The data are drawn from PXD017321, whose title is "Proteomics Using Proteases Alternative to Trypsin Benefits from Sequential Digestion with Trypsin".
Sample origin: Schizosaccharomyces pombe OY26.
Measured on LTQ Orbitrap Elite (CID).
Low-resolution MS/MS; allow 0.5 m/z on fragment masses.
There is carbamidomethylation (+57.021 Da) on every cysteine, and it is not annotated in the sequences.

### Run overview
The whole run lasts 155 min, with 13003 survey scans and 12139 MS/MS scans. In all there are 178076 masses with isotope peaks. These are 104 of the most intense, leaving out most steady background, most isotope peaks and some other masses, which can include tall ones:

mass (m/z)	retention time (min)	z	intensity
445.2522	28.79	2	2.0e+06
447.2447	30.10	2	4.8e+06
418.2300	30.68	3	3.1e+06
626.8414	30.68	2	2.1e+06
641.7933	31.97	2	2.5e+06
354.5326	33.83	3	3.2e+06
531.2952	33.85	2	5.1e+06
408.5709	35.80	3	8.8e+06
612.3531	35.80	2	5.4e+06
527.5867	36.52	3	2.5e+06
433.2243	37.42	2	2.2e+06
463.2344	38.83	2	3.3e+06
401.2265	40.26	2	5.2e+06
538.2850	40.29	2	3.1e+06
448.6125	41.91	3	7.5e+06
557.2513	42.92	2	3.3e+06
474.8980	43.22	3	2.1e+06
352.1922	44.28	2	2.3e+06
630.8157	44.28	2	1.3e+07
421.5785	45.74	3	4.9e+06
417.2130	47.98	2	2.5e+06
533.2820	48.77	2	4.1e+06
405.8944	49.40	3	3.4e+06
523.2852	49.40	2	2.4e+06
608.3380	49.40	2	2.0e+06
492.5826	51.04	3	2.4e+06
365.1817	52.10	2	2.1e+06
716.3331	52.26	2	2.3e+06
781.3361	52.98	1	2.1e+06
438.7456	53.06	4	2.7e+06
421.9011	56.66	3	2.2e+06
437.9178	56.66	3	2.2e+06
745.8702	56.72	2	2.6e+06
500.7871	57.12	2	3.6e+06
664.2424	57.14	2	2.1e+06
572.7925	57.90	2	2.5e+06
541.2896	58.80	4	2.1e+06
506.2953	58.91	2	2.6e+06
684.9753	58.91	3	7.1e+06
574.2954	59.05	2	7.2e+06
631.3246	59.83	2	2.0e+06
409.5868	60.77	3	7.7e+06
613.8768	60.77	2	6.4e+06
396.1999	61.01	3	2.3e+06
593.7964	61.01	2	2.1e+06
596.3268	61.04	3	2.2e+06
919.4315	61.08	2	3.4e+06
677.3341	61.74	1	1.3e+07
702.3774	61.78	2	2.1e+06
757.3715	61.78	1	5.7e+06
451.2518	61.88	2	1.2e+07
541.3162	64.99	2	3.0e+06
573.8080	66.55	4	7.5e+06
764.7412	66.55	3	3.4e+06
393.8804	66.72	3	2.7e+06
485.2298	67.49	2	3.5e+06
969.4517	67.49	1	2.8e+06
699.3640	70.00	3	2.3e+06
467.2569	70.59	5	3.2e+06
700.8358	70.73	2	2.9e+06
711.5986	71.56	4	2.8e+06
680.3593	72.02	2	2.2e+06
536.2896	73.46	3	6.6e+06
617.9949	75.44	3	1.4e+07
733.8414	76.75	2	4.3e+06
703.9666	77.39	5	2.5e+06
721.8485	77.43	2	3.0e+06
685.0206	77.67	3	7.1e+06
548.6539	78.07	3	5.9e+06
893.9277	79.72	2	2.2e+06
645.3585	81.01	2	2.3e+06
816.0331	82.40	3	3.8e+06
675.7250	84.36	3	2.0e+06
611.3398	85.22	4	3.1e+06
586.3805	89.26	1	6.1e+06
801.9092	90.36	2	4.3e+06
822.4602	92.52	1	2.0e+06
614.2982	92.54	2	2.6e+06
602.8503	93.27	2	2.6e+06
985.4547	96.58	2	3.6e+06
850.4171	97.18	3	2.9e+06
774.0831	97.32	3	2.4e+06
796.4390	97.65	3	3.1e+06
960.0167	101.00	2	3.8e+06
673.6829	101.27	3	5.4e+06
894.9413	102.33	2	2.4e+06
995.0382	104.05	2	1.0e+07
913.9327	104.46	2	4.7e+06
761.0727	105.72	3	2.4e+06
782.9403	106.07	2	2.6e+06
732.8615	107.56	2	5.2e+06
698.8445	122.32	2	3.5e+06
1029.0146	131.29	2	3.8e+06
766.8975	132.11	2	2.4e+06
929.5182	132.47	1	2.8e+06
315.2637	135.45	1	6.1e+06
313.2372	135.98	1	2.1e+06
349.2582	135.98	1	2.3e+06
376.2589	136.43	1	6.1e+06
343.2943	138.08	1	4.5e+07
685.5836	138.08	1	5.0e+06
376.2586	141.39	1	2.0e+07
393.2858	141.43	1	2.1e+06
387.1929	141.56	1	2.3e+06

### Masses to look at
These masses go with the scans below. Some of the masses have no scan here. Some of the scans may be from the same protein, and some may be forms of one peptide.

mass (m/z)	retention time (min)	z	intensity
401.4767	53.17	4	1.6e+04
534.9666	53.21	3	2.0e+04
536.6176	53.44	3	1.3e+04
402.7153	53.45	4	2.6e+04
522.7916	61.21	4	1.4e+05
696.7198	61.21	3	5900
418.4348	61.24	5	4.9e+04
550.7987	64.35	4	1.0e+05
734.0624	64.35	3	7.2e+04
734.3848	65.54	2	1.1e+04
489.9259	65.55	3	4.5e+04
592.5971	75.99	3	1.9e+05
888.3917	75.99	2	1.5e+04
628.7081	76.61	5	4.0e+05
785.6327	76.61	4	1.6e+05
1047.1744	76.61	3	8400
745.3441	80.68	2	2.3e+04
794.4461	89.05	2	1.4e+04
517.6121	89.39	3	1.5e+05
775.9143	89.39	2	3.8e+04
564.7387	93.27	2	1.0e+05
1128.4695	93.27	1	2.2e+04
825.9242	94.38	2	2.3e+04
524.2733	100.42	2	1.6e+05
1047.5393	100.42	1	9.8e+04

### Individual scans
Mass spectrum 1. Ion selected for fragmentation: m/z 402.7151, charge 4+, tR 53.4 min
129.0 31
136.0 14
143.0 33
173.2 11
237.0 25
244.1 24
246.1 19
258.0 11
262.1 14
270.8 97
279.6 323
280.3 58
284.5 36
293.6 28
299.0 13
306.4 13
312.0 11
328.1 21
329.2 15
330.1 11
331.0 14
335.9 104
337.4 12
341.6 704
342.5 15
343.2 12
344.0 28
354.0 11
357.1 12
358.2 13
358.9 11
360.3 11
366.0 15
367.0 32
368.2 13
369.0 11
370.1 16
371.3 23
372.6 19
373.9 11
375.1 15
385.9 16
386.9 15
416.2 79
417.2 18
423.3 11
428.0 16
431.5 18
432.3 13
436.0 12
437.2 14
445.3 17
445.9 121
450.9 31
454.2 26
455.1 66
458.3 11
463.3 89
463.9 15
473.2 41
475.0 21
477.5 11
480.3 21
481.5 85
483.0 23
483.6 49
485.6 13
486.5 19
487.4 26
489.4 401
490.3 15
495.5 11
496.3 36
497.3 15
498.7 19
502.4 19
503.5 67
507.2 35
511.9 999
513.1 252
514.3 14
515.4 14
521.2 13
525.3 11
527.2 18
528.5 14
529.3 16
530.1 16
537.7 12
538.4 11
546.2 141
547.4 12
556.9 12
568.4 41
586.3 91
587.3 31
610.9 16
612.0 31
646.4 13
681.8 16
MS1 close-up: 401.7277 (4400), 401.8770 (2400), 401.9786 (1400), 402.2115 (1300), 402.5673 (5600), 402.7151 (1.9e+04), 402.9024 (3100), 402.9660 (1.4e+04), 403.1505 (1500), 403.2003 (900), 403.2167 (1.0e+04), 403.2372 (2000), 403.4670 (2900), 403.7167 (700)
Ion assignments: y_4 at 496.3, y_8^2 at 463.3, y_9^2 +P at 511.9, y_9^3 at 341.6, y_11^2 +SL at 612.0, y_13^3 +DK at 489.4, b_2 +AA at 143.0, b_5 +DKS at 473.2, b_6 +L at 586.3, y_7-18^3 at 279.6, y_9-18^3 or y_9-17^3 at 335.9, y_4+i at 497.3, b_6+i at 587.3
ID: AADKSLPADKDIHIN
Chance of being right: 0.99
Source protein: 6-phosphogluconate dehydrogenase, decarboxylating (SPBC660.16, P78812)

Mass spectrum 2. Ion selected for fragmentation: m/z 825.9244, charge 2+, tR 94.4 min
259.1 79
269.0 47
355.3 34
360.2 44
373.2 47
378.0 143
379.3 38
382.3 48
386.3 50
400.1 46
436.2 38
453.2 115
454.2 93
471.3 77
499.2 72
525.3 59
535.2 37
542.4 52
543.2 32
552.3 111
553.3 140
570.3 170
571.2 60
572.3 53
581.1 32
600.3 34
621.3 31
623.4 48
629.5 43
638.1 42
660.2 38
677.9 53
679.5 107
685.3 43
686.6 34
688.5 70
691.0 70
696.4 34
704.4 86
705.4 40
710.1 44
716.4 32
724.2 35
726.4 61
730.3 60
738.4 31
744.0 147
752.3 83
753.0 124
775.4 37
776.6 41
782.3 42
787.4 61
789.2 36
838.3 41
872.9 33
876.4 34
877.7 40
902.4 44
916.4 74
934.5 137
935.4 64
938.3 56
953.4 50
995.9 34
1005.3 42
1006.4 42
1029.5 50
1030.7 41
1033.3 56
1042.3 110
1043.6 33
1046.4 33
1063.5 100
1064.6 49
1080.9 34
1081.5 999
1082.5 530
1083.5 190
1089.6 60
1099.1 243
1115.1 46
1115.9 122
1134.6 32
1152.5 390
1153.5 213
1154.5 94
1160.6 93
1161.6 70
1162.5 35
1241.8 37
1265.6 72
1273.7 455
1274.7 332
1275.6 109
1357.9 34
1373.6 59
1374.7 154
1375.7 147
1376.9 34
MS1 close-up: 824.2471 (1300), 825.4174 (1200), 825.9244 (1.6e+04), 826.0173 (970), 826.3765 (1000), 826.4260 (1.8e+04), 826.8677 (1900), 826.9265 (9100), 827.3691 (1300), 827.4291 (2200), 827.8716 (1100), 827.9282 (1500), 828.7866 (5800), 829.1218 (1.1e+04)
Ion assignments: -
ID: not identified

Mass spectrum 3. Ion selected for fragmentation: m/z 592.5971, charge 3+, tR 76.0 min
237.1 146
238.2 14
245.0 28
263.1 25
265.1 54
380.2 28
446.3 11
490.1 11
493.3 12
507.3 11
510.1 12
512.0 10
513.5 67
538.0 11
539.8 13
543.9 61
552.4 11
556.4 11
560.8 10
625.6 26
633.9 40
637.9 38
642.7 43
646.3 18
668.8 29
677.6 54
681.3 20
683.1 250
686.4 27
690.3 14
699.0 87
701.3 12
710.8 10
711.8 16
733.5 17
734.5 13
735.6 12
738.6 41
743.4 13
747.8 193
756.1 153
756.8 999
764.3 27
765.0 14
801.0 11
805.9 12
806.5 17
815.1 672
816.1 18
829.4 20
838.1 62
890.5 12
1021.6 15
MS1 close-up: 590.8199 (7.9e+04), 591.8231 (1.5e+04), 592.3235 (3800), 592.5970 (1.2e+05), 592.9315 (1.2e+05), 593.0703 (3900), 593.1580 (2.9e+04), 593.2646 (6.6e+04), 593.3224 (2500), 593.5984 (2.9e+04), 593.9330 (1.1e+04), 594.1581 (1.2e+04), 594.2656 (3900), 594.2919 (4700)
Ion assignments: y_2 +DE at 263.1, y_11^2 at 642.7, y_12^2 +I at 699.0, y_13^2 +D at 756.1, y_14^2 +Y at 838.1, b_2 +TY at 265.1, b_3 +D at 380.2, b_12^2 at 677.6, b_14^2 +CD at 815.1, y_2-18 at 245.0, a_2 at 237.1, y_13-17^2 or y_13-18^2 at 747.8
ID: TYDIMKRGLGMSCDE
Chance of being right: 0.99
Source protein: 6-phosphogluconate dehydrogenase, decarboxylating (SPBC660.16, P78812)

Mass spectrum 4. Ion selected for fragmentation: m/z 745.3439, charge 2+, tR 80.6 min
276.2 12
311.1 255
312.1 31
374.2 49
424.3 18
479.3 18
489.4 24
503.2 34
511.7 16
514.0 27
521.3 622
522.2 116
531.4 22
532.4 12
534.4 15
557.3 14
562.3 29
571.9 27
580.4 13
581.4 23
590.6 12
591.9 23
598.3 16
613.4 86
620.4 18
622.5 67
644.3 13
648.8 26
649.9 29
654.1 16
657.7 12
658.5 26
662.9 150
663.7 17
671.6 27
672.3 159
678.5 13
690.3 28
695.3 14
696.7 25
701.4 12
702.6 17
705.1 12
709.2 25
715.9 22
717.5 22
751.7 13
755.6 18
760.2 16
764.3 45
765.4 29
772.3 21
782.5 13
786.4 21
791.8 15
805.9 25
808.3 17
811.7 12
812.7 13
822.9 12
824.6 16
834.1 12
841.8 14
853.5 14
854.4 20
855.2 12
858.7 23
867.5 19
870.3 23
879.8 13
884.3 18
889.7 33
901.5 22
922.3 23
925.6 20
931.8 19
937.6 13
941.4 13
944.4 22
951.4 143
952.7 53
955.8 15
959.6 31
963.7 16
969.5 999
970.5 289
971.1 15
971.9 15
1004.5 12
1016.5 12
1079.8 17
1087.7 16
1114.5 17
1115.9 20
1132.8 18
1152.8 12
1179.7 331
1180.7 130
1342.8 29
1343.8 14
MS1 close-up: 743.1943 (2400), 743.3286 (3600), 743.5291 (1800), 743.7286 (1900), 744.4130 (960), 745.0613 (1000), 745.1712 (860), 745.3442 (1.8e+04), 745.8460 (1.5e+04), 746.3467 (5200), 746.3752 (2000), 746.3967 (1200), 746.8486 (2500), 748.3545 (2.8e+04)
Ion assignments: -
ID: none found

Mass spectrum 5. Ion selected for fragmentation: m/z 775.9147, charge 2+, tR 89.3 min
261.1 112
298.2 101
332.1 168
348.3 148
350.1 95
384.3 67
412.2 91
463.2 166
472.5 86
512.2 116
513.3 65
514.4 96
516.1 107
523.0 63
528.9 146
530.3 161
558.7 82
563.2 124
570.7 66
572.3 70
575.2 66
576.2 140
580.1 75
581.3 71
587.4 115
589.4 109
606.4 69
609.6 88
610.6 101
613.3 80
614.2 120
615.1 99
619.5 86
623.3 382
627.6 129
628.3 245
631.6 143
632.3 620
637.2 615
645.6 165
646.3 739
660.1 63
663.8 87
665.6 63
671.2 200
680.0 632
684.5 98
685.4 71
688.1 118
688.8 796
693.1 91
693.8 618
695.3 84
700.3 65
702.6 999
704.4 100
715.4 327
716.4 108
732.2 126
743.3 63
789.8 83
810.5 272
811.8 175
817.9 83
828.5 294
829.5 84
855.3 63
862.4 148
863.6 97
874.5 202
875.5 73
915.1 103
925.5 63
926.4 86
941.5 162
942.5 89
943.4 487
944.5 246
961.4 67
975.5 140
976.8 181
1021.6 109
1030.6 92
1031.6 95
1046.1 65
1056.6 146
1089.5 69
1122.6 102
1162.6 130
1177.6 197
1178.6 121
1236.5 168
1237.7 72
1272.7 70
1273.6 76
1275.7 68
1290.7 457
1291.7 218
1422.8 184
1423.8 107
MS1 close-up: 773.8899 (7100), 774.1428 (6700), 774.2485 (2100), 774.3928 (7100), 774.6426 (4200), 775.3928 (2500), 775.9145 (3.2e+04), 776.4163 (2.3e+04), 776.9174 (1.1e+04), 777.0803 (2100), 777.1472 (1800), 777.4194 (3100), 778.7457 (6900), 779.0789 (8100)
Ion assignments: y_2 +IE at 261.1, y_9 at 1021.6, y_10 +T at 1122.6, y_11 +N at 1236.5, y_12 +W at 1422.8, b_4 at 530.3, b_5 +G at 587.4, b_6 +K at 715.4, b_7 +L at 828.5, b_8 +D at 943.4, b_9 +S at 1030.6, b_10 +F at 1177.6, b_11 +L at 1290.7, b_11^2 at 646.3, b_12^2 +I at 702.6, b_2-17 at 298.2, b_3-17 at 412.2, b_4-18 at 512.2, b_7-18 at 810.5, b_8-18 at 925.5, b_8-17 at 926.4, b_11-18 at 1272.7, b_11-17 at 1273.6, b_6+i at 716.4, b_7+i at 829.5, b_8+i at 944.5, b_10+i at 1178.6, y_11+i at 1237.7, b_11+i at 1291.7, y_12+i at 1423.8
ID: KWNTGKLDSFLIE
Chance of being right: 0.99
Source protein: 6-phosphogluconate dehydrogenase, decarboxylating (SPBC660.16, P78812)

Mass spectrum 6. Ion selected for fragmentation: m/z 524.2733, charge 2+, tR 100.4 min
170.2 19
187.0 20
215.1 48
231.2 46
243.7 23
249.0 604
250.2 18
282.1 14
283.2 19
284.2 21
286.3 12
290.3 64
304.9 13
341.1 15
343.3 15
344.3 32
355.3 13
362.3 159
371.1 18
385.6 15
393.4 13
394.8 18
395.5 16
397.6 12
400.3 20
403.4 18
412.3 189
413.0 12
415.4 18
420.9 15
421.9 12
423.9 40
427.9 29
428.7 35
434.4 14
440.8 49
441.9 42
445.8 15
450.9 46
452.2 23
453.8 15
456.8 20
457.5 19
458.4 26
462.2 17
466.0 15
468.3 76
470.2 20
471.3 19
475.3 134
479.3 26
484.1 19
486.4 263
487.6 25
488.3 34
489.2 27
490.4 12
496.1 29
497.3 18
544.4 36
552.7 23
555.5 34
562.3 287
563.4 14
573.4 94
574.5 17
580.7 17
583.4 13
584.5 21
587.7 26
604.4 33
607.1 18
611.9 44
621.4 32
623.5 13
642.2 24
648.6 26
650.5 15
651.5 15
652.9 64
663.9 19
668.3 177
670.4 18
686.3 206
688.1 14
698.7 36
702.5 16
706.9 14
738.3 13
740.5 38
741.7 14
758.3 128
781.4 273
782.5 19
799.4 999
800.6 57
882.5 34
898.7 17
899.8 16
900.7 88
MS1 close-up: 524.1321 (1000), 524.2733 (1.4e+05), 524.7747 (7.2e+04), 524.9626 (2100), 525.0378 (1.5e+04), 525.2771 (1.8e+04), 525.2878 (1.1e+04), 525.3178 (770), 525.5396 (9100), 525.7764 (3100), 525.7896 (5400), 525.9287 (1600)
Ion assignments: y_2 +TE at 249.0, y_3 +I at 362.3, y_4 +L at 475.3, y_5 +S at 562.3, y_7 +PV at 758.3, b_3 +MGT at 290.3, b_5 +PV at 486.4, b_6 +S at 573.4, b_7 +L at 686.3, b_8 +I at 799.4, b_9 +T at 900.7, y_2-18 at 231.2, y_3-18 at 344.3, y_5-18 at 544.4, y_7-18 at 740.5, b_5-18 at 468.3, b_6-18 at 555.5, b_7-18 at 668.3, b_8-18 at 781.4, b_9-18 at 882.5, b_5+i at 487.6, y_5+i at 563.4, b_6+i at 574.5, y_7-18+i at 741.7, b_8-18+i at 782.5, b_8+i at 800.6
ID: MGTPVSLITE
Chance of being right: 0.99
Source protein: 6-phosphogluconate dehydrogenase, decarboxylating (SPBC660.16, P78812)

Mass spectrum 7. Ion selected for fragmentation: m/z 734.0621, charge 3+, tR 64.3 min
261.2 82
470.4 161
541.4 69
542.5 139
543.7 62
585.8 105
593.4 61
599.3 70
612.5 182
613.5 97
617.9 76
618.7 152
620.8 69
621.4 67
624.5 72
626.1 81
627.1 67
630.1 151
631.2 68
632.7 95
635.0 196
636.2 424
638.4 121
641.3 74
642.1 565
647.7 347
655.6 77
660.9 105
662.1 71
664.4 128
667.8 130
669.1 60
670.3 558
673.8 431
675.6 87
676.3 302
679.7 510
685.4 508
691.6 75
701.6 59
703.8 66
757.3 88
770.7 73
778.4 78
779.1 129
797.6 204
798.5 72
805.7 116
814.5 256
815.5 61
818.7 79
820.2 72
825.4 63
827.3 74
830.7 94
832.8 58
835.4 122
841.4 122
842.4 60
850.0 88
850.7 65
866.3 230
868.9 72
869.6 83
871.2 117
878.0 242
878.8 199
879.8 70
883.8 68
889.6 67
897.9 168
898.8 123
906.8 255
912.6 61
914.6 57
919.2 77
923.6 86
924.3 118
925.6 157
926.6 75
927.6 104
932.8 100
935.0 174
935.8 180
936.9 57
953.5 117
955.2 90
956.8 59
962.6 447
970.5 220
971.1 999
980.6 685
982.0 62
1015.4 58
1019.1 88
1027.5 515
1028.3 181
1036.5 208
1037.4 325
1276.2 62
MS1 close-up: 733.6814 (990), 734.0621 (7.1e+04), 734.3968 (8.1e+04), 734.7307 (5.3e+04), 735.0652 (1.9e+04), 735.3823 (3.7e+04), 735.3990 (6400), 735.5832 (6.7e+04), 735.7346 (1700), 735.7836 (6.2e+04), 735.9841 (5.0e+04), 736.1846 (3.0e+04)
Ion assignments: y_2 +LE at 261.2, y_12^2 at 638.4, y_16^2 at 830.7, y_17^2 +A at 866.3, y_18^2 +D at 923.6, y_20^2 +IL at 1036.5, b_4 at 470.4, b_5 +A at 541.4, b_6 +A at 612.5, b_8 +GQ at 797.6, b_9 +K at 925.6, b_11^2 +GT at 542.5, b_13^2 +GK at 635.0, b_15^2 +WT at 778.4, b_17^2 +AQ at 878.0, b_17^3 at 585.8, b_18^2 +N at 935.0, b_19^2 +A at 970.5, b_19^3 at 647.7, b_20^2 +L at 1027.5, b_20^3 at 685.4, b_6+i at 613.5, b_8+i at 798.5, b_9+i at 926.6
ID: KILDAAGQKGTGKWTAQNALE
Chance of being right: 0.99
Source protein: 6-phosphogluconate dehydrogenase, decarboxylating (SPBC660.16, P78812)

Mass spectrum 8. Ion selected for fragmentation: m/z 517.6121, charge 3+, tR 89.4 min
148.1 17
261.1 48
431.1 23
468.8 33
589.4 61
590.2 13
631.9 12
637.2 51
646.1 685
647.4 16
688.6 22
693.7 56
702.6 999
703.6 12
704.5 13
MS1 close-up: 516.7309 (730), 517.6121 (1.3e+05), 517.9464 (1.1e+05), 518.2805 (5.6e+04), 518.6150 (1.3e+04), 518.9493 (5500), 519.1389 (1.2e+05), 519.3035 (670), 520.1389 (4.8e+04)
The same neutral mass as scan 5, at another charge and at about the same time. Shared peaks include scan 5's b_11^2, b_12^2 and y_2.
Ion assignments: y_1 +E at 148.1, y_2 +I at 261.1, b_10^2 at 589.4, b_11^2 +L at 646.1, b_11^3 at 431.1, b_12^2 +I at 702.6, b_12^3 at 468.8, b_12-18^2 at 693.7
ID: KWNTGKLDSFLIE
Chance of being right: 0.90
Source protein: 6-phosphogluconate dehydrogenase, decarboxylating (SPBC660.16, P78812)

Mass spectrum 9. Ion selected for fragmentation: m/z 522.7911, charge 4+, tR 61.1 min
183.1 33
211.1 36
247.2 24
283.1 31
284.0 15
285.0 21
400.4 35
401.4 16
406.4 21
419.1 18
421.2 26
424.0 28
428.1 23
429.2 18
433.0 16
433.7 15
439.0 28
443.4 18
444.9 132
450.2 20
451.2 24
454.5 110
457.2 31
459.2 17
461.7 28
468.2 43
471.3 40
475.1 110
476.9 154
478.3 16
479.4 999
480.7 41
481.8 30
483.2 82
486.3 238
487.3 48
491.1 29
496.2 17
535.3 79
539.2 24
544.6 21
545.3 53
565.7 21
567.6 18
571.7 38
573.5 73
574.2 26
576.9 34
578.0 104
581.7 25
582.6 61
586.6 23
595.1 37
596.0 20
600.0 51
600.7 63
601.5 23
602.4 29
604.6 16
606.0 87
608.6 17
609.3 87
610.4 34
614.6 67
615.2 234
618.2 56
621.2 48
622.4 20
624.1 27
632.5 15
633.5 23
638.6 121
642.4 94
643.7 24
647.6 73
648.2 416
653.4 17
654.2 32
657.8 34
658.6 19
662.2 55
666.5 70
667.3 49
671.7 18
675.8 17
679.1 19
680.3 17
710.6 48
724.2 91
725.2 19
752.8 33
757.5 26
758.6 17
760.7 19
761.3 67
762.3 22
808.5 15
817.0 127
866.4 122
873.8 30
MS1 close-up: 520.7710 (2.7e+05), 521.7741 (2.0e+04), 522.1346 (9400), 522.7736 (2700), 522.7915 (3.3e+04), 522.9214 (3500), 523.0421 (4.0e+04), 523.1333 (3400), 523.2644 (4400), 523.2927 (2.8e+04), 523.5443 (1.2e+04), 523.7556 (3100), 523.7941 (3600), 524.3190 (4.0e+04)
Ion assignments: y_2 +VE at 247.2, y_4 +PL at 457.2, y_6 +GK at 642.4, y_7 +D at 757.5, b_4 at 486.3, b_11^3 at 444.9, b_12^2 +D at 724.2, b_12^3 at 483.2, b_4+i at 487.3
ID: ITRDVLRYKADDGKPLVE
Chance of being right: 0.90
Source protein: 6-phosphogluconate dehydrogenase, decarboxylating (SPBC660.16, P78812)

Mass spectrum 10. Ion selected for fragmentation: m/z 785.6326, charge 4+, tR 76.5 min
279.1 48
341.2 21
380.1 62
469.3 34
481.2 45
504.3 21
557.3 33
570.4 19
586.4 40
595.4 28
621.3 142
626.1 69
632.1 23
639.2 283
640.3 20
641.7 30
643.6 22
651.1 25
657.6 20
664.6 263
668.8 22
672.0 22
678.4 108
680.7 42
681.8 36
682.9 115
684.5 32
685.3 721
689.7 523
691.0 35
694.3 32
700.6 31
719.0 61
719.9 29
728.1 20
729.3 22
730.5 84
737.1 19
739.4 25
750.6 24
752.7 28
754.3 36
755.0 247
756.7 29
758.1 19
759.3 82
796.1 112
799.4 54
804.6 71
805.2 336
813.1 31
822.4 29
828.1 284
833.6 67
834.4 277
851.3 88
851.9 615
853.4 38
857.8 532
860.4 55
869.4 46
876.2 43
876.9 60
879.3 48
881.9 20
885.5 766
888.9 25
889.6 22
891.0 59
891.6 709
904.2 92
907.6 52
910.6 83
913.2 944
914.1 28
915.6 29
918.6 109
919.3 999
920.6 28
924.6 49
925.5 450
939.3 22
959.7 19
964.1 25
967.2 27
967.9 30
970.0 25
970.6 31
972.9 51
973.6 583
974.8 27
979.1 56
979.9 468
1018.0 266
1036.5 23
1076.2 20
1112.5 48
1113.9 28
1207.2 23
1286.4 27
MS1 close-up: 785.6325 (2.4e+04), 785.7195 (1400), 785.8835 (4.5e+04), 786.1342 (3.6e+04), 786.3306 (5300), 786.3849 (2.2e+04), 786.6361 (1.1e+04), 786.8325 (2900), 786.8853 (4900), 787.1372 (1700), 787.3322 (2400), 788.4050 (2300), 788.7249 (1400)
Ion assignments: y_4 at 469.3, y_14^2 at 682.9, y_18^3 at 639.2, b_6 at 586.4, b_8 +PA at 754.3, b_9 +D at 869.4, b_11 +KD at 1112.5, b_23^3 at 805.2, b_25^3 +SA at 857.8, b_26^3 +T at 891.6, b_9-18 at 851.3
ID: AADKSLPADKDIHINWTGHGGNISATTYDA
Chance of being right: 0.95
Source protein: 6-phosphogluconate dehydrogenase, decarboxylating (SPBC660.16, P78812)

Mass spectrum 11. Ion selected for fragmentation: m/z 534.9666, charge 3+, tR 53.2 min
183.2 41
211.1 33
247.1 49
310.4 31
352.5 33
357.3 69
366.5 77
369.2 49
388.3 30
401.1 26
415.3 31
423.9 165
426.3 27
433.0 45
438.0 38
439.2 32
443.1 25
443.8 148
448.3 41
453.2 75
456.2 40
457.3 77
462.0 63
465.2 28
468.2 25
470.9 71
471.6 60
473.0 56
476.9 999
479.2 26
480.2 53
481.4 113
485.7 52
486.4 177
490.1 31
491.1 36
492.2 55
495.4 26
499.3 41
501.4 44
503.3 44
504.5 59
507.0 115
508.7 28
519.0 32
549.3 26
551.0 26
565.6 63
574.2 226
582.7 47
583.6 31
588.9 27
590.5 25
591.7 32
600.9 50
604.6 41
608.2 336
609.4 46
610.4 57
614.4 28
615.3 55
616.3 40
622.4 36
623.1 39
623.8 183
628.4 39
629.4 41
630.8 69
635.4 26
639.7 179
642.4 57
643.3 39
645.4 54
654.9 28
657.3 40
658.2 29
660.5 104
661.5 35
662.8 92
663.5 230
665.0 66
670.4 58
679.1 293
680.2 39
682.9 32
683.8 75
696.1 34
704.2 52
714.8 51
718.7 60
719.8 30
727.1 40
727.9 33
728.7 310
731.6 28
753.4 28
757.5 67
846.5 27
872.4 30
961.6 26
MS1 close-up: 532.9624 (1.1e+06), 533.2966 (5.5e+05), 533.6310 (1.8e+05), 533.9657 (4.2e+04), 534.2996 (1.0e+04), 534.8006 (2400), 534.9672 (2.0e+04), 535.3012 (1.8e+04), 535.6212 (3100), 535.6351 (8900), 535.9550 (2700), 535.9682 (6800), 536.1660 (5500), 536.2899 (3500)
Compared with scan 9, this peptide measures about 485.26 Da lighter. The peaks in common include that scan's y_4 and y_7. Shifted by that mass, divided by the ion's charge: that scan's b_12^2 to 481.4 (b_8^2 here).
Ion assignments: y_4 at 457.3, y_7 +DGK at 757.5, y_8 +D at 872.4, b_5 at 660.5, b_6 +A at 731.6, b_7 +D at 846.5, b_7^2 at 423.9, b_8 +D at 961.6, b_8^2 at 481.4, b_10^2 +GK at 574.2, b_12^2 +PL at 679.1, b_13^2 +V at 728.7, b_13^3 at 486.4, b_5+i at 661.5
ID: VLRYKADDGKPLVE
Chance of being right: 0.99
Source protein: 6-phosphogluconate dehydrogenase, decarboxylating (SPBC660.16, P78812)

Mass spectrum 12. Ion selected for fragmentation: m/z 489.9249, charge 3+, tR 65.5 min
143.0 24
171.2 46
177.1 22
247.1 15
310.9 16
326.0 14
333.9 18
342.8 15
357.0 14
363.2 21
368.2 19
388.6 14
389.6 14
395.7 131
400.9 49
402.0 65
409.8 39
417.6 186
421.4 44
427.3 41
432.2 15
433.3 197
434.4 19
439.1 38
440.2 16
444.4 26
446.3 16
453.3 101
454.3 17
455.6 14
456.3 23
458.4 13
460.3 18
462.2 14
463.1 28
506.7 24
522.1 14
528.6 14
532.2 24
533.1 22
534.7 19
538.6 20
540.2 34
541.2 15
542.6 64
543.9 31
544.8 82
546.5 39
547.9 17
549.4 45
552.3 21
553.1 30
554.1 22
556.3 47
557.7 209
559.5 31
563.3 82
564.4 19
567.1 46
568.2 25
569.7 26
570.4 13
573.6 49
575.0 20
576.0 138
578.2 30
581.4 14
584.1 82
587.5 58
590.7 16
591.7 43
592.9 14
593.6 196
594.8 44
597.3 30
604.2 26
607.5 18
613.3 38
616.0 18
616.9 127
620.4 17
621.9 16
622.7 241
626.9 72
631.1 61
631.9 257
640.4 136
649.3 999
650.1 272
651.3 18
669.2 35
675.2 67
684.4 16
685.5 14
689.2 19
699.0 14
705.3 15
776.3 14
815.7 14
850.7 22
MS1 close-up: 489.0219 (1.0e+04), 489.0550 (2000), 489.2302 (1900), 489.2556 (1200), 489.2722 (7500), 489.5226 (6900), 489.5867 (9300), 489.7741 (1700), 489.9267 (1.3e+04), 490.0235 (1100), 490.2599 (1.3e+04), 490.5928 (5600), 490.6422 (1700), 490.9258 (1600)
Ion assignments: y_5 at 563.3, y_9^2 at 540.2, y_10^2 +A at 576.0, y_11^2 +F at 649.3, y_11^3 at 433.3, b_10^2 at 553.1, a_2 at 143.0, b_8^2 or y_8-18^2 at 453.3, y_5+i at 564.4
ID: AVFARCLSSLKSE
Chance of being right: 0.99
Source protein: 6-phosphogluconate dehydrogenase, decarboxylating (SPBC660.16, P78812)

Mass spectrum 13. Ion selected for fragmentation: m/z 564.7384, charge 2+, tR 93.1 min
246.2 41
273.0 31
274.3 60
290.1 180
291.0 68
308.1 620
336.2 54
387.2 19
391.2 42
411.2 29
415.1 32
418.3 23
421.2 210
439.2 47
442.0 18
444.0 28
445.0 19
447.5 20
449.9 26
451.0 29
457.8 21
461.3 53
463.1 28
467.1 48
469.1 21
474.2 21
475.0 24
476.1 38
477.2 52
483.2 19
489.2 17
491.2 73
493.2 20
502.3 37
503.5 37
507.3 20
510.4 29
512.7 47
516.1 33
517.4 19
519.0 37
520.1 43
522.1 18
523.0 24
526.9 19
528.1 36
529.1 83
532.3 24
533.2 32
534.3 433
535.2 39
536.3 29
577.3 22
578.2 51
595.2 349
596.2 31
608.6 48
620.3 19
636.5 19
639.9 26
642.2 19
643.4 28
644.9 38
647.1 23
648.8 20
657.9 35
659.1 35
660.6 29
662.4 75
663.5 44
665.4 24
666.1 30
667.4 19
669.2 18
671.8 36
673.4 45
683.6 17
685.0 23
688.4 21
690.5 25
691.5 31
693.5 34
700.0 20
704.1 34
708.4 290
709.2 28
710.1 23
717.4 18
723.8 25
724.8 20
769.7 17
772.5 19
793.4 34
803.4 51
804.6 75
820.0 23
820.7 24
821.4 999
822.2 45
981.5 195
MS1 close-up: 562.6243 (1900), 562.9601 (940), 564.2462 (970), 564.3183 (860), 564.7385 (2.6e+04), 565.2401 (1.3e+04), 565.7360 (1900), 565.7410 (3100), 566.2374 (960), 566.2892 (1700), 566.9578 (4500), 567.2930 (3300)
Ion assignments: y_3 +ICE at 421.2, y_4 +L at 534.3, y_5 +Q at 662.4, b_3 +YGD at 336.2, b_4 +M at 467.1, b_5 +Q at 595.2, b_6 +L at 708.4, b_7 +I at 821.4, b_8 +C at 981.5, y_2-18 at 290.1, b_5-18 at 577.3, b_5-17 at 578.2, b_7-18 at 803.4, y_2 or a_3 at 308.1, y_4+i at 535.2, b_5+i at 596.2
ID: YGDMQLICE
Chance of being right: 0.99
Source protein: 6-phosphogluconate dehydrogenase, decarboxylating (SPBC660.16, P78812)

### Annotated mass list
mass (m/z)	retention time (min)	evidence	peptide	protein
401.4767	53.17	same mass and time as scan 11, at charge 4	VLRYKADDGKPLVE	SPBC660.16
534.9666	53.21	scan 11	VLRYKADDGKPLVE	SPBC660.16
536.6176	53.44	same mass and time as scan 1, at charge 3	AADKSLPADKDIHIN	SPBC660.16
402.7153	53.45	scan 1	AADKSLPADKDIHIN	SPBC660.16
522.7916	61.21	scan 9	ITRDVLRYKADDGKPLVE	SPBC660.16
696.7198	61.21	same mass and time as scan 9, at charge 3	ITRDVLRYKADDGKPLVE	SPBC660.16
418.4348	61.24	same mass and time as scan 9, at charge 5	ITRDVLRYKADDGKPLVE	SPBC660.16
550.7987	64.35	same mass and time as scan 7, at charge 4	KILDAAGQKGTGKWTAQNALE	SPBC660.16
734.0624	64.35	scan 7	KILDAAGQKGTGKWTAQNALE	SPBC660.16
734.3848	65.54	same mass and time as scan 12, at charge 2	AVFARCLSSLKSE	SPBC660.16
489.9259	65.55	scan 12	AVFARCLSSLKSE	SPBC660.16
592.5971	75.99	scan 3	TYDIMKRGLGMSCDE	SPBC660.16
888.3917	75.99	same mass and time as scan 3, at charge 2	TYDIMKRGLGMSCDE	SPBC660.16
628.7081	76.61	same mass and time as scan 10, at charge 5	AADKSLPADKDIHINWTGHGGNISATTYDA	SPBC660.16
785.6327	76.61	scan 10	AADKSLPADKDIHINWTGHGGNISATTYDA	SPBC660.16
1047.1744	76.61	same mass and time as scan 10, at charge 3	AADKSLPADKDIHINWTGHGGNISATTYDA	SPBC660.16
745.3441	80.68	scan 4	unknown	-
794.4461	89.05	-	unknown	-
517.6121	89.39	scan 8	KWNTGKLDSFLIE	SPBC660.16
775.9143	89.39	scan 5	KWNTGKLDSFLIE	SPBC660.16
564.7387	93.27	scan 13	YGDMQLICE	SPBC660.16
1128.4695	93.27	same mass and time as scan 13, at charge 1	YGDMQLICE	SPBC660.16
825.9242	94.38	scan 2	unknown	-
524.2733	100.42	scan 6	MGTPVSLITE	SPBC660.16
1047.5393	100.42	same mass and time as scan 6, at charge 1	MGTPVSLITE	SPBC660.16

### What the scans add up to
- Scans 1, 3, 5, 6, 7, 8, 9, 10, 11, 12 and 13: 10 peptides of 6-phosphogluconate dehydrogenase, decarboxylating (SPBC660.16, P78812). These scans cover residues 195-218, 225-299 and 463-492 of its 492 residues.